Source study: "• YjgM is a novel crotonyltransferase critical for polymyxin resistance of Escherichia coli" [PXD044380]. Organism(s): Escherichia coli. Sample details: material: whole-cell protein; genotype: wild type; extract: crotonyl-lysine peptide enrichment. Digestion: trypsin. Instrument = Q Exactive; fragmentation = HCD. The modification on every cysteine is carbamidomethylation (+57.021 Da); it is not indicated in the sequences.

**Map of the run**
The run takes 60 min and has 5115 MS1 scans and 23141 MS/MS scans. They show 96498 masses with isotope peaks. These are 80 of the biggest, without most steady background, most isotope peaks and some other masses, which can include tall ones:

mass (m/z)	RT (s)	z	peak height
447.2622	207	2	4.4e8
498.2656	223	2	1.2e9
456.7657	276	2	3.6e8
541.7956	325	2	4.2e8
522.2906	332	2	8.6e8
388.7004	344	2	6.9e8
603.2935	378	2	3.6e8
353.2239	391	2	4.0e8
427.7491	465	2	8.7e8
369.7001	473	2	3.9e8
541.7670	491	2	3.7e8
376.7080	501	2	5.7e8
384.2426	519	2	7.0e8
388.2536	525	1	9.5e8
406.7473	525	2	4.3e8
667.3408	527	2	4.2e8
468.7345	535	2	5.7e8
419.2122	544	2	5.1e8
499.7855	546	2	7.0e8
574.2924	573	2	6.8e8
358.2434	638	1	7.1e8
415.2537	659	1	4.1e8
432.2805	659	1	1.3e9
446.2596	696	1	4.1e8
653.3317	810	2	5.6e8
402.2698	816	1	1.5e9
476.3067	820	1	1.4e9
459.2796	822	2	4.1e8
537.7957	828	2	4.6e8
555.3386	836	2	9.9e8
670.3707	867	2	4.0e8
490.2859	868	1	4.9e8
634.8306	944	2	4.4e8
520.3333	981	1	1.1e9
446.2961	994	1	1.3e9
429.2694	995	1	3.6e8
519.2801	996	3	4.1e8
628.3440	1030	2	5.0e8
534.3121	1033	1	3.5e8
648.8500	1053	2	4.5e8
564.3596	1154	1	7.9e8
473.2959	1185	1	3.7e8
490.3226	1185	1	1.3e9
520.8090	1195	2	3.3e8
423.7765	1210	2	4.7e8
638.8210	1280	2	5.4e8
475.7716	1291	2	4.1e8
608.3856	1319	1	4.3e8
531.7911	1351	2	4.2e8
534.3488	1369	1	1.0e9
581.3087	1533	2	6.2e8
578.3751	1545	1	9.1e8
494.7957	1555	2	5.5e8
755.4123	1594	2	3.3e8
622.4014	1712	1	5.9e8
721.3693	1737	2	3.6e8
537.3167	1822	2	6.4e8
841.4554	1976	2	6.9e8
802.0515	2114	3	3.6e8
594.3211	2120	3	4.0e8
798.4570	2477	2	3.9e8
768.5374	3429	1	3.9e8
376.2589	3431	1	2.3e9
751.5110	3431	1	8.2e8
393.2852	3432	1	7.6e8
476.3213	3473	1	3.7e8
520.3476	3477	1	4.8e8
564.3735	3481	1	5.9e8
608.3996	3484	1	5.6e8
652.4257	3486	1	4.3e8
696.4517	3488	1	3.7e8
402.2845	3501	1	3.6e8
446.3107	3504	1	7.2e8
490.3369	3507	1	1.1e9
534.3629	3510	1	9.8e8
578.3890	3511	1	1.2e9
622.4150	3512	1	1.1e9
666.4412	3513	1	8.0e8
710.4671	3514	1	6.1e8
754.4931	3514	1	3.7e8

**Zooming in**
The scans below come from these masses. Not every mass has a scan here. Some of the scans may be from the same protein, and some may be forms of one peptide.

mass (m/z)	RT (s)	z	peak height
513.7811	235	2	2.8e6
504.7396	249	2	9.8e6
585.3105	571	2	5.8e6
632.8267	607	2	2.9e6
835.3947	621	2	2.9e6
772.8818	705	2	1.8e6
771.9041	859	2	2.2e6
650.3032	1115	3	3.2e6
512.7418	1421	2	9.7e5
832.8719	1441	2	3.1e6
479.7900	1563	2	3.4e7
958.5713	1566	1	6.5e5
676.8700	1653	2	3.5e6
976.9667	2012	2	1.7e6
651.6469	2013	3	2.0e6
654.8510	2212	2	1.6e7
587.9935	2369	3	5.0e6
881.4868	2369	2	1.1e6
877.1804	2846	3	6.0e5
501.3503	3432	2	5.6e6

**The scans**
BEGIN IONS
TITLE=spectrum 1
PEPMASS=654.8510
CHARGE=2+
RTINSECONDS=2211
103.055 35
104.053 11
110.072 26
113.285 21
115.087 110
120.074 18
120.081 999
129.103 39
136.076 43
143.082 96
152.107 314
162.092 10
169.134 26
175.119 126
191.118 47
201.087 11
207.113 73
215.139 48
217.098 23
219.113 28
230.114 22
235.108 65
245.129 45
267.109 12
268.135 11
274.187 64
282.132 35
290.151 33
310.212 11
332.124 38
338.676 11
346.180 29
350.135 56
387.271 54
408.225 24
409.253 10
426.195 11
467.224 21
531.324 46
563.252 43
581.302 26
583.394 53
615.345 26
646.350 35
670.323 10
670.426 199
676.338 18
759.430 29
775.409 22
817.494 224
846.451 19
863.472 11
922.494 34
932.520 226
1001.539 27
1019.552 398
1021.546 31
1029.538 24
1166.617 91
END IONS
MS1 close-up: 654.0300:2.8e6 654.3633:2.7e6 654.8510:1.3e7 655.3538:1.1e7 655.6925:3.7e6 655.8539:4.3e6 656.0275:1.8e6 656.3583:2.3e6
Peaks accounted for:
175.12: y1 +R
274.19: y2 +V
387.27: y3 +L
583.39: y4 +K[Crotonyl]
670.43: y5 +S
817.49: y6 +F
409.25: y6(2+)
932.52: y7 +D
1019.55: y8 +S
1166.62: y9 +F
143.08: b2 +AA
290.15: b3 +F
1001.54: y8-H2O
115.09: a2
191.12: int(AF-CO)
207.11: int(FS-CO)
217.10: int(FS-H2O)
219.11: int(AF)
235.11: int(FS)
310.21: int(K[Crotonyl]L)
332.12: int(FSD-H2O)
350.14: int(FSD)
120.08: imm(F)
ID: AAFSDFSK[Crotonyl]LVR
Confidence: 0.99
From: Outer membrane protein assembly factor BamD (bamD, P0AC04)

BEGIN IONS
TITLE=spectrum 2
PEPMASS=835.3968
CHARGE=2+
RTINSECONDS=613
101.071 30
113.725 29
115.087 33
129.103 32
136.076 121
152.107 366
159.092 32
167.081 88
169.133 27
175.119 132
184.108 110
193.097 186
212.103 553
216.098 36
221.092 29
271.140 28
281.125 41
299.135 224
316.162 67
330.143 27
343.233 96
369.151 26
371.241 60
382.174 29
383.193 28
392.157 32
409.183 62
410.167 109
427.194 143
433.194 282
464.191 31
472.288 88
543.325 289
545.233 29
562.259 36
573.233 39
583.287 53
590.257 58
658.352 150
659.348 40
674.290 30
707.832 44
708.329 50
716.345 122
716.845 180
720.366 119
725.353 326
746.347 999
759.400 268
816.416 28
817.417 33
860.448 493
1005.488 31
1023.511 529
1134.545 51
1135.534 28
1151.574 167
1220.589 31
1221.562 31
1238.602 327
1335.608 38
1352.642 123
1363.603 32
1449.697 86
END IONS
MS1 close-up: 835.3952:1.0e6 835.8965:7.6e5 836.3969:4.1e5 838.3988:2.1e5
Peaks accounted for:
175.12: y1 +R
371.24: y2 +K[Crotonyl]
472.29: y3 +T
543.33: y4 +A
658.35: y5 +D
759.40: y6 +T
860.45: y7 +T
1023.51: y8 +Y
1151.57: y9 +Q
1238.60: y10 +S
1352.64: y11 +N
1449.70: y12 +P
725.35: y12(2+)
221.09: b2 +GY
1134.55: y9-NH3
1220.59: y10-H2O
1335.61: y11-NH3
716.35: y12-H2O(2+)
716.85: y12-NH3(2+)
193.10: a2
184.11: int(PN-CO)
212.10: int(PN)
216.10: int(SQ)
281.13: int(PNS-H2O)
299.14: int(PNS)
330.14: int(NSQ)
427.19: int(PNSQ)
590.26: int(PNSQY)
101.07: imm(Q)
136.08: imm(Y)
ID: GYPNSQYTTDATK[Crotonyl]R
Confidence: 0.99
From: Outer membrane protein assembly factor BamD (bamD, P0AC04)

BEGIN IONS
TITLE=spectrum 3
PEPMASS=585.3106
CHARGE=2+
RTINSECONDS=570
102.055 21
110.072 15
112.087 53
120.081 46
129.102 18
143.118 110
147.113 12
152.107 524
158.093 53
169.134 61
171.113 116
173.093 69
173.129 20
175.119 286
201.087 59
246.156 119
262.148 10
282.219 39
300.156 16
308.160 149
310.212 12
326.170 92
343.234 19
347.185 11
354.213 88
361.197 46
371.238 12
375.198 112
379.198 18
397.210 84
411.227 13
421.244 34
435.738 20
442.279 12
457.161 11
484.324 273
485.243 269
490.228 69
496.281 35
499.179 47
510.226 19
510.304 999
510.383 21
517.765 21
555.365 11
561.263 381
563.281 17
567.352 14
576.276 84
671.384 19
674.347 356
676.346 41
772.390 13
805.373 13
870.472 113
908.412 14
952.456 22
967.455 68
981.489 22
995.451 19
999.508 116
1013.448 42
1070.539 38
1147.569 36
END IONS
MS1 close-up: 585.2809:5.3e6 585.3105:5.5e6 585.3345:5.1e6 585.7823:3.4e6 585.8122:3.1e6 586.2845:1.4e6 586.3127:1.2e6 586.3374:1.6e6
Peaks accounted for:
175.12: y1 +R
246.16: y2 +A
375.20: y3 +E
490.23: y4 +D
561.26: y5 +A
674.35: y6 +I
870.47: y7 +K[Crotonyl]
435.74: y7(2+)
999.51: y8 +E
1070.54: y9 +A
171.11: b2 +VA
300.16: b3 +E
496.28: b4 +K[Crotonyl]
158.09: y1-NH3
981.49: y8-H2O
143.12: a2
379.20: int(AEK[Crotonyl]-H2O)
397.21: int(AEK[Crotonyl])
102.06: imm(E)
112.09: imm(R-NH3)
ID: VAEK[Crotonyl]IADEAR
Confidence: 0.99
From: Nitrate reductase molybdenum cofactor assembly chaperone NarJ (narJ, P0AF27)

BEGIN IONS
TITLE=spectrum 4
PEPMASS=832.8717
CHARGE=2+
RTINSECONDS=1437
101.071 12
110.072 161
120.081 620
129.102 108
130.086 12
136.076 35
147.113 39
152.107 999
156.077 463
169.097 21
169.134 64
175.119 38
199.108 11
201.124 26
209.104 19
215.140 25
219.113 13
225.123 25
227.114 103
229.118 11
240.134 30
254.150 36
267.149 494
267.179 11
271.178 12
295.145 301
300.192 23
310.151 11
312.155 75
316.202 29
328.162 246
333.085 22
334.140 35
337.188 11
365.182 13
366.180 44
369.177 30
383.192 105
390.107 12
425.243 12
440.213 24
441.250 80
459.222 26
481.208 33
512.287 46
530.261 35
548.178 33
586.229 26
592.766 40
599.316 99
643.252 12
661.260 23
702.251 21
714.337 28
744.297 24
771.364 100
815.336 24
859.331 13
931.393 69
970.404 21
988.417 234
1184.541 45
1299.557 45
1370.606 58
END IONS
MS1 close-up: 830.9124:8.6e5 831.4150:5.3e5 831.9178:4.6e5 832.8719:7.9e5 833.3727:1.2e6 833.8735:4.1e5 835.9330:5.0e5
Peaks accounted for:
156.08: y1 +H
227.11: y2 +A
328.16: y3 +T
441.25: y4 +I
512.29: y5 +A
599.32: y6 +S
714.34: y7 +D
771.36: y8 +G
931.39: y9 +C
988.42: y10 +G
1184.54: y11 +K[Crotonyl]
592.77: y11(2+)
1299.56: y12 +D
1370.61: y13 +A
295.15: b2 +FF
366.18: b3 +A
481.21: b4 +D
209.10: y2-H2O
310.15: y3-H2O
970.40: y10-H2O
267.15: a2
215.14: int(IT)
219.11: int(FA)
254.15: int(K[Crotonyl]G)
312.16: int(DK[Crotonyl])
333.09: int(CGD)
334.14: int(FAD)
369.18: int(DK[Crotonyl]G)
383.19: int(ADK[Crotonyl])
390.11: int(GCGD)
440.21: int(ADK[Crotonyl]G)
530.26: int(FADK[Crotonyl])
110.07: imm(H)
120.08: imm(F)
ID: FFADK[Crotonyl]GCGDSAITAH
Confidence: 0.90
From: Nitrate reductase molybdenum cofactor assembly chaperone NarJ (narJ, P0AF27)

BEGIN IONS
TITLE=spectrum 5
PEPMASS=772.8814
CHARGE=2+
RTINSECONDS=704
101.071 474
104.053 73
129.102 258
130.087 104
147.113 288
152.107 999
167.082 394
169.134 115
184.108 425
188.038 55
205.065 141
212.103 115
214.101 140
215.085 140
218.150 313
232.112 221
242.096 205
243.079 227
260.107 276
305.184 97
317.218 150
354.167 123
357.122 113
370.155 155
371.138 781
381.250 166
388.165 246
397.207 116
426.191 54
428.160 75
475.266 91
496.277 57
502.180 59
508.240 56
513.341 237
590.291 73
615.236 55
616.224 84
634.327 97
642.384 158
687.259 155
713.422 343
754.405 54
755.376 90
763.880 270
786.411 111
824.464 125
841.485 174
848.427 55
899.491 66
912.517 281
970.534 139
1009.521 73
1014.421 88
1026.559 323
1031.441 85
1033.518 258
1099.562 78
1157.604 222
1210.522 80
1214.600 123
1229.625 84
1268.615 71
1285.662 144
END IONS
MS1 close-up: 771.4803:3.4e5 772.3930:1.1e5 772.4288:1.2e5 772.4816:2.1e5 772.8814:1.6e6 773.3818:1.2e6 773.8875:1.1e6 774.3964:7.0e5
Peaks accounted for:
147.11: y1 +K
218.15: y2 +A
317.22: y3 +V
513.34: y4 +K[Crotonyl]
642.38: y5 +E
713.42: y6 +A
841.49: y7 +Q
912.52: y8 +A
1026.56: y9 +N
1157.60: y10 +M
1285.66: y11 +Q
260.11: b2 +QM
388.17: b3 +Q
129.10: y1-H2O
130.09: y1-NH3
634.33: y11-H2O(2+)
242.10: b2-H2O
243.08: b2-NH3
370.16: b3-H2O
371.14: b3-NH3
502.18: b4-NH3
615.24: b5-H2O
616.22: b5-NH3
687.26: b6-NH3
1014.42: b9-H2O
101.07: a1
232.11: a2
763.88: precursor-H2O(2+)
397.21: int(AEK[Crotonyl])
496.28: int(AEK[Crotonyl]V)
104.05: imm(M)
ID: QMQMNAQAEK[Crotonyl]VAK
Confidence: 0.99
From: Outer membrane protein assembly factor BamD (bamD, P0AC04)

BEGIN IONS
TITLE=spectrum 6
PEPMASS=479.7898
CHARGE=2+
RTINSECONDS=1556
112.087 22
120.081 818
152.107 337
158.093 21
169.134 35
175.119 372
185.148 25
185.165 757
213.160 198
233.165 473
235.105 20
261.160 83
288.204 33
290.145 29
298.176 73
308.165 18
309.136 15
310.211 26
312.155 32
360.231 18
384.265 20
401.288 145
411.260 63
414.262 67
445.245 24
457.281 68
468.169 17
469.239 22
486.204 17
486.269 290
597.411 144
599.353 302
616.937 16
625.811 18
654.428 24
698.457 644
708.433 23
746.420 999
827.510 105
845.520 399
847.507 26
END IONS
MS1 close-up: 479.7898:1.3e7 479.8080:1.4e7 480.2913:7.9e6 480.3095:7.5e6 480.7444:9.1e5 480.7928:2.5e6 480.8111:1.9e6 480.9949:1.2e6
Peaks accounted for:
175.12: y1 +R
290.15: y2 +D
486.27: y3 +K[Crotonyl]
599.35: y4 +L
746.42: y5 +F
213.16: b2 +LV
360.23: b3 +F
158.09: y1-NH3
469.24: y3-NH3
185.17: a2
233.17: int(FL-CO)
261.16: int(FL)
310.21: int(LK[Crotonyl])
312.16: int(K[Crotonyl]D)
457.28: int(FLK[Crotonyl])
112.09: imm(R-NH3)
120.08: imm(F)
ID: LVFLK[Crotonyl]DR
Confidence: 0.99
From: Outer membrane protein assembly factor BamD (bamD, P0AC04)

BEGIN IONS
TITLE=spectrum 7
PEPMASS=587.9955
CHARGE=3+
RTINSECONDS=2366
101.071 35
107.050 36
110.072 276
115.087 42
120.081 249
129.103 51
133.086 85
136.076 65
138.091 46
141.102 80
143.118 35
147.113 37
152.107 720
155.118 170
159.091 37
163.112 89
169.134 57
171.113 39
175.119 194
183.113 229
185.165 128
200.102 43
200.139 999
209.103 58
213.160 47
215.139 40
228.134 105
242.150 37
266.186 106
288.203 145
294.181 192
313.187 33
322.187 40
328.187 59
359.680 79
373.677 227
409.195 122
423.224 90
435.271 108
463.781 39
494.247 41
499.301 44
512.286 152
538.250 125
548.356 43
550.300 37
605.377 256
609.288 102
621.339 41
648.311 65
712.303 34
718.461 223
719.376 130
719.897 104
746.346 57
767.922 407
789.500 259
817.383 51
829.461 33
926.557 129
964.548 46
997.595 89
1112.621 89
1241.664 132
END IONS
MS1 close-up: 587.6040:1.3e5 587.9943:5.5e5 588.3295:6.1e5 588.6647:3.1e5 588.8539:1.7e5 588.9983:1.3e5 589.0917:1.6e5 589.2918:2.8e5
Peaks accounted for:
175.12: y1 +R
288.20: y2 +L
435.27: y3 +F
548.36: y4 +I
605.38: y5 +G
718.46: y6 +L
789.50: y7 +A
926.56: y8 +H
463.78: y8(2+)
997.60: y9 +A
499.30: y9(2+)
1112.62: y10 +D
1241.66: y11 +E
621.34: y11(2+)
767.92: y13(2+) +PK[Crotonyl]
512.29: y13(3+)
228.13: b2 +NL
200.14: a2
143.12: int(LG-CO)
171.11: int(LG)
209.10: int(AH)
242.15: int(ALG)
266.19: int(PK[Crotonyl]-CO)
294.18: int(PK[Crotonyl])
322.19: int(HAL)
423.22: int(PK[Crotonyl]E)
538.25: int(PK[Crotonyl]ED)
609.29: int(PK[Crotonyl]EDA)
746.35: int(PK[Crotonyl]EDAH)
110.07: imm(H)
120.08: imm(F)
ID: NLPK[Crotonyl]EDAHALGIFLR
Confidence: 0.99
From: Nitrate reductase molybdenum cofactor assembly chaperone NarJ (narJ, P0AF27)

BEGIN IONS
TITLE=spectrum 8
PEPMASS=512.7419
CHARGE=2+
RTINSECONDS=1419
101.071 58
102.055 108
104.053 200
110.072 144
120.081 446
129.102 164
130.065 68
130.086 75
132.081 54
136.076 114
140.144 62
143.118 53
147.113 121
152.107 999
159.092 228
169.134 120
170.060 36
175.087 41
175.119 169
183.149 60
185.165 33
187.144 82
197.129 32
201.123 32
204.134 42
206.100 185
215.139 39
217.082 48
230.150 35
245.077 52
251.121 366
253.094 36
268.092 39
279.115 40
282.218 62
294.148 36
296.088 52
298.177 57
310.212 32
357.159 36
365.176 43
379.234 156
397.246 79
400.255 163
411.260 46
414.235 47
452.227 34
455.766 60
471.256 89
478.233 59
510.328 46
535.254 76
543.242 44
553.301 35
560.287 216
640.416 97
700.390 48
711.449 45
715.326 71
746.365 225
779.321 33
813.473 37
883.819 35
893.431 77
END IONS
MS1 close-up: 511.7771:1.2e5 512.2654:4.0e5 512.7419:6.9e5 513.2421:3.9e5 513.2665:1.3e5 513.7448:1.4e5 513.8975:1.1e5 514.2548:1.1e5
Peaks accounted for:
147.11: y1 +K
204.13: y2 +G
400.26: y3 +K[Crotonyl]
560.29: y4 +C
746.37: y5 +W
893.43: y6 +F
279.12: b2 +MF
129.10: y1-H2O
130.09: y1-NH3
365.18: y5-NH3(2+)
251.12: a2
543.24: int(WCK[Crotonyl])
104.05: imm(M)
120.08: imm(F)
159.09: imm(W)
ID: MFWCK[Crotonyl]GK
Confidence: 0.99
From: Arabinose 5-phosphate isomerase KdsD (kdsD, Q8X9J0)

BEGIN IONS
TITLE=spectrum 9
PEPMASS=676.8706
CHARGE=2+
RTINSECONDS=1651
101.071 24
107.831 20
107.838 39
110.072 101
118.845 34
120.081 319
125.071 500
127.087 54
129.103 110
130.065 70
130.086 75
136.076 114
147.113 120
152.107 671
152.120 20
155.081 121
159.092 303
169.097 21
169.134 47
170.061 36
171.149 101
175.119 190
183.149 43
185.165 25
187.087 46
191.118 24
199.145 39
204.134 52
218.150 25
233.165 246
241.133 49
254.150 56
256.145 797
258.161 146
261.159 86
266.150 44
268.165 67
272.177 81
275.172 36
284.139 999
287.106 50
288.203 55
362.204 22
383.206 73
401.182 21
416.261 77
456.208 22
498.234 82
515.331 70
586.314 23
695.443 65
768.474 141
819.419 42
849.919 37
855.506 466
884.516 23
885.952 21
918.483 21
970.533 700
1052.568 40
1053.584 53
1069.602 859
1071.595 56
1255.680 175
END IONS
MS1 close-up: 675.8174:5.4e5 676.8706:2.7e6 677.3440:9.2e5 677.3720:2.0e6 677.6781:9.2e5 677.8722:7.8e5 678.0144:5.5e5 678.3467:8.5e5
Peaks accounted for:
175.12: y1 +R
288.20: y2 +L
416.26: y3 +Q
515.33: y4 +V
768.47: y6 +GK[Crotonyl]
855.51: y7 +S
970.53: y8 +D
1069.60: y9 +V
1255.68: y10 +W
284.14: b2 +PW
383.21: b3 +V
498.23: b4 +D
1052.57: y9-NH3
256.15: a2
254.15: int(GK[Crotonyl])
401.18: int(WVD)
456.21: int(DSGK[Crotonyl])
101.07: imm(Q)
159.09: imm(W)
ID: PWVDSGK[Crotonyl]VQLR
Confidence: 0.90
From: Thiol:disulfide interchange protein DsbG (dsbG, P58320)

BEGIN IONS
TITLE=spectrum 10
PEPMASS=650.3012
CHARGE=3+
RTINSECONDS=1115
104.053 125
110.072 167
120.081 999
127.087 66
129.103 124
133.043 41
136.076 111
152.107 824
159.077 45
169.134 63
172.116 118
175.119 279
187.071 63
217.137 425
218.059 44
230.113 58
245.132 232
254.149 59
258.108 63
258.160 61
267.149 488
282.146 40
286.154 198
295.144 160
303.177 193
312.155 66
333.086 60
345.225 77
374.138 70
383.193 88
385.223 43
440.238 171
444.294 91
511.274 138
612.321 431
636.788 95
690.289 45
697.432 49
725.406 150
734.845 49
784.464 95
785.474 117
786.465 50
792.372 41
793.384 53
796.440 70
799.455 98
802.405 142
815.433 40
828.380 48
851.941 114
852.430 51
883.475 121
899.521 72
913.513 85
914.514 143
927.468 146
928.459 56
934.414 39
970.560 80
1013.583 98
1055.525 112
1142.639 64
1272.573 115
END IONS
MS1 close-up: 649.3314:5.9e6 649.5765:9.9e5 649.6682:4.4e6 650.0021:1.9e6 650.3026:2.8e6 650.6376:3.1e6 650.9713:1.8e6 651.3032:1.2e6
Relative to scan 4, the neutral mass is about 284.15 Da heavier. The peaks in common include scan 4's b2. Moved by the same mass: that scan's y1 to 440.24 (y3 here), y2 to 511.27 (y4 here), y3 to 612.32 (y5 here), y4 to 725.41 (y6 here), y5 to 796.44 (y7 here).
Peaks accounted for:
175.12: y1 +R
303.18: y2 +Q
440.24: y3 +H
511.27: y4 +A
612.32: y5 +T
725.41: y6 +I
796.44: y7 +A
883.48: y8 +S
1055.53: y10 +GD
1272.57: y12 +GC
636.79: y12(2+)
792.37: y14(2+) +DK[Crotonyl]
295.14: b2 +FF
286.15: y2-NH3
267.15: a2
159.08: int(SA)
187.07: int(AD)
218.06: int(GC)
254.15: int(K[Crotonyl]G)
312.16: int(DK[Crotonyl])
333.09: int(CGD)
383.19: int(ADK[Crotonyl])
110.07: imm(H)
120.08: imm(F)
133.04: imm(C(cam))
ID: FFADK[Crotonyl]GCGDSAITAHQR
Confidence: 0.99
From: Nitrate reductase molybdenum cofactor assembly chaperone NarJ (narJ, P0AF27)

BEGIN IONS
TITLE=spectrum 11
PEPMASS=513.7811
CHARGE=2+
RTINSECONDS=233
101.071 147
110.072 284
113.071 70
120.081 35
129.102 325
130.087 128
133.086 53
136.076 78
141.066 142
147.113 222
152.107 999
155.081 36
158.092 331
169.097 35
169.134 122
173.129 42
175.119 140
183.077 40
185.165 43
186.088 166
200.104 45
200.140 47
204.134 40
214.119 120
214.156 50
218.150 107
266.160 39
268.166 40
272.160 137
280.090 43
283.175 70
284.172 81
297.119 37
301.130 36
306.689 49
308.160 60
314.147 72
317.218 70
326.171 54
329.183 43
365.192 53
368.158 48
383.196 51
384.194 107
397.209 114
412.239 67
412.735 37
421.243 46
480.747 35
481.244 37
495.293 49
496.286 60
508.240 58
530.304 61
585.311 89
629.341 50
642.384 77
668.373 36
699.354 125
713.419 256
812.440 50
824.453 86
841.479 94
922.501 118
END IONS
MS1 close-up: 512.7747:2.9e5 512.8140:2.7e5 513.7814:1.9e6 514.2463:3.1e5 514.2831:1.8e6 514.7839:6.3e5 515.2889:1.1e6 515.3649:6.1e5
Compared with scan 5, the neutral mass is about 518.20 Da lighter. Recurring here: scan 5's y1, y2, y3, y5, y6 and y7.
Peaks accounted for:
147.11: y1 +K
218.15: y2 +A
317.22: y3 +V
642.38: y5 +EK[Crotonyl]
713.42: y6 +A
841.48: y7 +Q
421.24: y7(2+)
186.09: b2 +NA
314.15: b3 +Q
129.10: y1-H2O
130.09: y1-NH3
200.14: y2-H2O
824.45: y7-NH3
412.24: y7-H2O(2+)
297.12: b3-NH3
368.16: b4-NH3
158.09: a2
397.21: int(AEK[Crotonyl])
101.07: imm(Q)
ID: NAQAEK[Crotonyl]VAK
Confidence: 0.90
From: Outer membrane protein assembly factor BamD (bamD, P0AC04)

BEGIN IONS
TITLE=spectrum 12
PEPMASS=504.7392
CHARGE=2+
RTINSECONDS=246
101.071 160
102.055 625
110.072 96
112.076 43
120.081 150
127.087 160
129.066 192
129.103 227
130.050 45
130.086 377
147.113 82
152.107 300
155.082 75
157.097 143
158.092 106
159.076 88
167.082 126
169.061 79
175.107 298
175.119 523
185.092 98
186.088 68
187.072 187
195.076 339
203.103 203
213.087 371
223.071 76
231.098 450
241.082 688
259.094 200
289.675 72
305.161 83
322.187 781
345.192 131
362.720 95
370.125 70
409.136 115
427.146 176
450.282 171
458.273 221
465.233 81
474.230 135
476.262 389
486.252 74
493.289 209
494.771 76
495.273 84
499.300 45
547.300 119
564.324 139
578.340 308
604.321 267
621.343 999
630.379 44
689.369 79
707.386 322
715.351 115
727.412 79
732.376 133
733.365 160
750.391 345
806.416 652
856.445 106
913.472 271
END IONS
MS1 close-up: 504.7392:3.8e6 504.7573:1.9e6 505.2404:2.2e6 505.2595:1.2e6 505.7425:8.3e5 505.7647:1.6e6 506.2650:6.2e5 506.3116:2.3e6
Peaks accounted for: none
ID: not identified

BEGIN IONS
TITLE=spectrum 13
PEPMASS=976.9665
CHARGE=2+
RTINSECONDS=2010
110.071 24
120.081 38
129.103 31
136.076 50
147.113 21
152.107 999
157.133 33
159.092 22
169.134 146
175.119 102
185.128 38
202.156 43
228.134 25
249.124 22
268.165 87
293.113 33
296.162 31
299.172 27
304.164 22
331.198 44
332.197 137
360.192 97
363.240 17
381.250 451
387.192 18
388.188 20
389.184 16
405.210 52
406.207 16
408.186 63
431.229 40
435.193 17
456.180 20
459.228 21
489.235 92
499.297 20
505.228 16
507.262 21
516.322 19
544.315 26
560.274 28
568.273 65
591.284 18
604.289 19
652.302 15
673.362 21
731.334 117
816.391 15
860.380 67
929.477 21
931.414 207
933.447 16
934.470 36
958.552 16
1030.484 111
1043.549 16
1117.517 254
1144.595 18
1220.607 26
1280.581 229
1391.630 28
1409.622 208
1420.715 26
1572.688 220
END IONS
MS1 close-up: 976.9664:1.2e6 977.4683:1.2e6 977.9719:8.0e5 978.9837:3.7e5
Peaks accounted for:
175.12: y1 +R
304.16: y2 +E
405.21: y3 +T
568.27: y4 +Y
731.33: y5 +Y
860.38: y6 +E
931.41: y7 +A
1030.48: y8 +V
1117.52: y9 +S
1280.58: y10 +Y
1409.62: y11 +E
1572.69: y12 +Y
185.13: b2 +LA
381.25: b3 +K[Crotonyl]
544.32: b4 +Y
673.36: b5 +E
363.24: b3-H2O
816.39: b13-H2O(2+)
157.13: a2
516.32: a4
268.17: int(AK[Crotonyl])
293.11: int(YE)
332.20: int(K[Crotonyl]Y-CO)
360.19: int(K[Crotonyl]Y)
431.23: int(AK[Crotonyl]Y)
456.18: int(YEY)
489.24: int(K[Crotonyl]YE)
560.27: int(AK[Crotonyl]YE)
652.30: int(K[Crotonyl]YEY)
136.08: imm(Y)
ID: LAK[Crotonyl]YEYSVAEYYTER
Confidence: 0.99
From: Outer membrane protein assembly factor BamD (bamD, P0AC04)

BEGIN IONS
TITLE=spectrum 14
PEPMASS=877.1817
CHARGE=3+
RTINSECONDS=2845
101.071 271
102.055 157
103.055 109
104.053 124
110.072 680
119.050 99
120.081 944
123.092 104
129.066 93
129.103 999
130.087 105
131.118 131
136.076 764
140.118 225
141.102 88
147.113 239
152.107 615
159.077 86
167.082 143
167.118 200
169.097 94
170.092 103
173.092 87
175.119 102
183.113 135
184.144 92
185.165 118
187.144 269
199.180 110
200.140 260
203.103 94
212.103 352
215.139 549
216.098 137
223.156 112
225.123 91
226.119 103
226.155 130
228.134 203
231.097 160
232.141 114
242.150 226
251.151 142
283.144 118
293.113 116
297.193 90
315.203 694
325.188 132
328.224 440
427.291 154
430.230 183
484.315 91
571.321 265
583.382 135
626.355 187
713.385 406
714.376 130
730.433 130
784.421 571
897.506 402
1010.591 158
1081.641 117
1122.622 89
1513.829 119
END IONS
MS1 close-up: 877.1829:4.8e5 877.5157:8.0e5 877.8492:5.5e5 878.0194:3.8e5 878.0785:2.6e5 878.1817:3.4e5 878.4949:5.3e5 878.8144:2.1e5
Peaks accounted for:
147.11: y1 +K
315.20: y3 +PA
430.23: y4 +D
626.36: y5 +K[Crotonyl]
713.39: y6 +S
784.42: y7 +A
897.51: y8 +L
1010.59: y9 +I
215.14: b2 +TL
328.22: b3 +L
427.29: b4 +V
484.32: b5 +G
583.38: b6 +V
129.10: y1-H2O
130.09: y1-NH3
200.14: y2-H2O
297.19: y3-H2O
730.43: b15-H2O(2+)
187.14: a2
102.06: imm(E)
ID: TLLVGVIKPESPATAAAILASK[Crotonyl]DPAK
Confidence: 0.99
From: Thiol:disulfide interchange protein DsbG (dsbG, P58320)

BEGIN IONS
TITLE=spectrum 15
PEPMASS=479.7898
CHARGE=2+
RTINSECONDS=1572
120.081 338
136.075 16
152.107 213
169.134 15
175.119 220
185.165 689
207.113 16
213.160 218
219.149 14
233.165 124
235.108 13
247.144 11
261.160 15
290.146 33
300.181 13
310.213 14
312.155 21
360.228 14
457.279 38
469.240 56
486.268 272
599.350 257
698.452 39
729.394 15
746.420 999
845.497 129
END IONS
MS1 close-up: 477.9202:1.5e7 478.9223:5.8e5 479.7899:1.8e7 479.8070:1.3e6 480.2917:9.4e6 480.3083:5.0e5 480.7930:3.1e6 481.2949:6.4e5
The same precursor as scan 6 and at about the same time. Shared peaks include that scan's b2, b3, y1, y2, y3, y4 and y5.
Peaks accounted for:
175.12: y1 +R
290.15: y2 +D
486.27: y3 +K[Crotonyl]
599.35: y4 +L
300.18: y4(2+)
746.42: y5 +F
213.16: b2 +LV
360.23: b3 +F
469.24: y3-NH3
729.39: y5-NH3
185.17: a2
219.15: int(VF-CO)
233.17: int(FL-CO)
247.14: int(VF)
261.16: int(FL)
310.21: int(LK[Crotonyl])
312.16: int(K[Crotonyl]D)
457.28: int(FLK[Crotonyl])
120.08: imm(F)
ID: LVFLK[Crotonyl]DR
Confidence: 0.99
From: Outer membrane protein assembly factor BamD (bamD, P0AC04)

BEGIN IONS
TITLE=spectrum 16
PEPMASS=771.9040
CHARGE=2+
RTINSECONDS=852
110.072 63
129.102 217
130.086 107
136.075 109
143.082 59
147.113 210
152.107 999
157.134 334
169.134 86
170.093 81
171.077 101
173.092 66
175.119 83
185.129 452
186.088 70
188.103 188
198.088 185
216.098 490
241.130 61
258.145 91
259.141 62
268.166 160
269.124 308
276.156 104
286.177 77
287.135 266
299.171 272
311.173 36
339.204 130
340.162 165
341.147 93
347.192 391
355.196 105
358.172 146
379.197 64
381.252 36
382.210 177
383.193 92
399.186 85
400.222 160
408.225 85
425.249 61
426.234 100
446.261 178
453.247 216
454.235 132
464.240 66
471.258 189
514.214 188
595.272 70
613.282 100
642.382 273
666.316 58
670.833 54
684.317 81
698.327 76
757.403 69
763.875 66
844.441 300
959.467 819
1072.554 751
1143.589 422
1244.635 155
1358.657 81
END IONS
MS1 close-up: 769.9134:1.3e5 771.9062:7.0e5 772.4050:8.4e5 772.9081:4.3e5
Peaks accounted for:
147.11: y1 +K
276.16: y2 +E
347.19: y3 +A
446.26: y4 +V
642.38: y5 +K[Crotonyl]
757.40: y6 +D
844.44: y7 +S
959.47: y8 +D
1072.55: y9 +I
1143.59: y10 +A
1244.64: y11 +T
185.13: b2 +LA
299.17: b3 +N
400.22: b4 +T
471.26: b5 +A
129.10: y1-H2O
130.09: y1-NH3
258.15: y2-H2O
670.83: y12-H2O(2+)
382.21: b4-H2O
383.19: b4-NH3
453.25: b5-H2O
454.24: b5-NH3
157.13: a2
173.09: int(TA)
186.09: int(AN)
188.10: int(NT-CO)
198.09: int(NT-H2O)
216.10: int(NT)
268.17: int(TAI-H2O)
269.12: int(ANT-H2O)
286.18: int(TAI)
287.14: int(ANT)
358.17: int(ANTA)
399.19: int(SDK[Crotonyl])
514.21: int(DSDK[Crotonyl])
ID: LANTAIDSDK[Crotonyl]VAEK
Confidence: 0.99
From: Nitrate reductase molybdenum cofactor assembly chaperone NarJ (narJ, P0AF27)

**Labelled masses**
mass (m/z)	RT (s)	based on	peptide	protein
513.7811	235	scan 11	NAQAEK[Crotonyl]VAK	bamD
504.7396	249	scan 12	unassigned	-
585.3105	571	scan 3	VAEK[Crotonyl]IADEAR	narJ
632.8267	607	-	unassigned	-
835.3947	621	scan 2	GYPNSQYTTDATK[Crotonyl]R	bamD
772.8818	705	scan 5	QMQMNAQAEK[Crotonyl]VAK	bamD
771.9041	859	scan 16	LANTAIDSDK[Crotonyl]VAEK	narJ
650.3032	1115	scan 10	FFADK[Crotonyl]GCGDSAITAHQR	narJ
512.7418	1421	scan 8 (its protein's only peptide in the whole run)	MFWCK[Crotonyl]GK	kdsD (rests on one peptide)
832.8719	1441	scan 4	FFADK[Crotonyl]GCGDSAITAH	narJ
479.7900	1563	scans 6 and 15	LVFLK[Crotonyl]DR	bamD
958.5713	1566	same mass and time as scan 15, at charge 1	LVFLK[Crotonyl]DR	bamD
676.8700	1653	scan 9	PWVDSGK[Crotonyl]VQLR	dsbG
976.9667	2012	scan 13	LAK[Crotonyl]YEYSVAEYYTER	bamD
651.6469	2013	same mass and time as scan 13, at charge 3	LAK[Crotonyl]YEYSVAEYYTER	bamD
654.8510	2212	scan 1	AAFSDFSK[Crotonyl]LVR	bamD
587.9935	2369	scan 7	NLPK[Crotonyl]EDAHALGIFLR	narJ
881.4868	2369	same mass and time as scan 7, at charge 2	NLPK[Crotonyl]EDAHALGIFLR	narJ
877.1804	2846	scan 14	TLLVGVIKPESPATAAAILASK[Crotonyl]DPAK	dsbG
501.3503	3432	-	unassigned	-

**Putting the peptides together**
- Scans 1, 2, 5, 6, 11, 13 and 15: 6 peptides of Outer membrane protein assembly factor BamD (bamD, P0AC04). These scans cover residues 142-188 and 224-236 of its 245 residues.
- Scans 3, 4, 7, 10 and 16: 5 peptides of Nitrate reductase molybdenum cofactor assembly chaperone NarJ (narJ, P0AF27). These scans cover residues 34-48, 164-183 and 201-217 of its 236 residues.
- Scans 9 and 14: 2 peptides of Thiol:disulfide interchange protein DsbG (dsbG, P58320). These scans cover residues 138-174 of its 248 residues.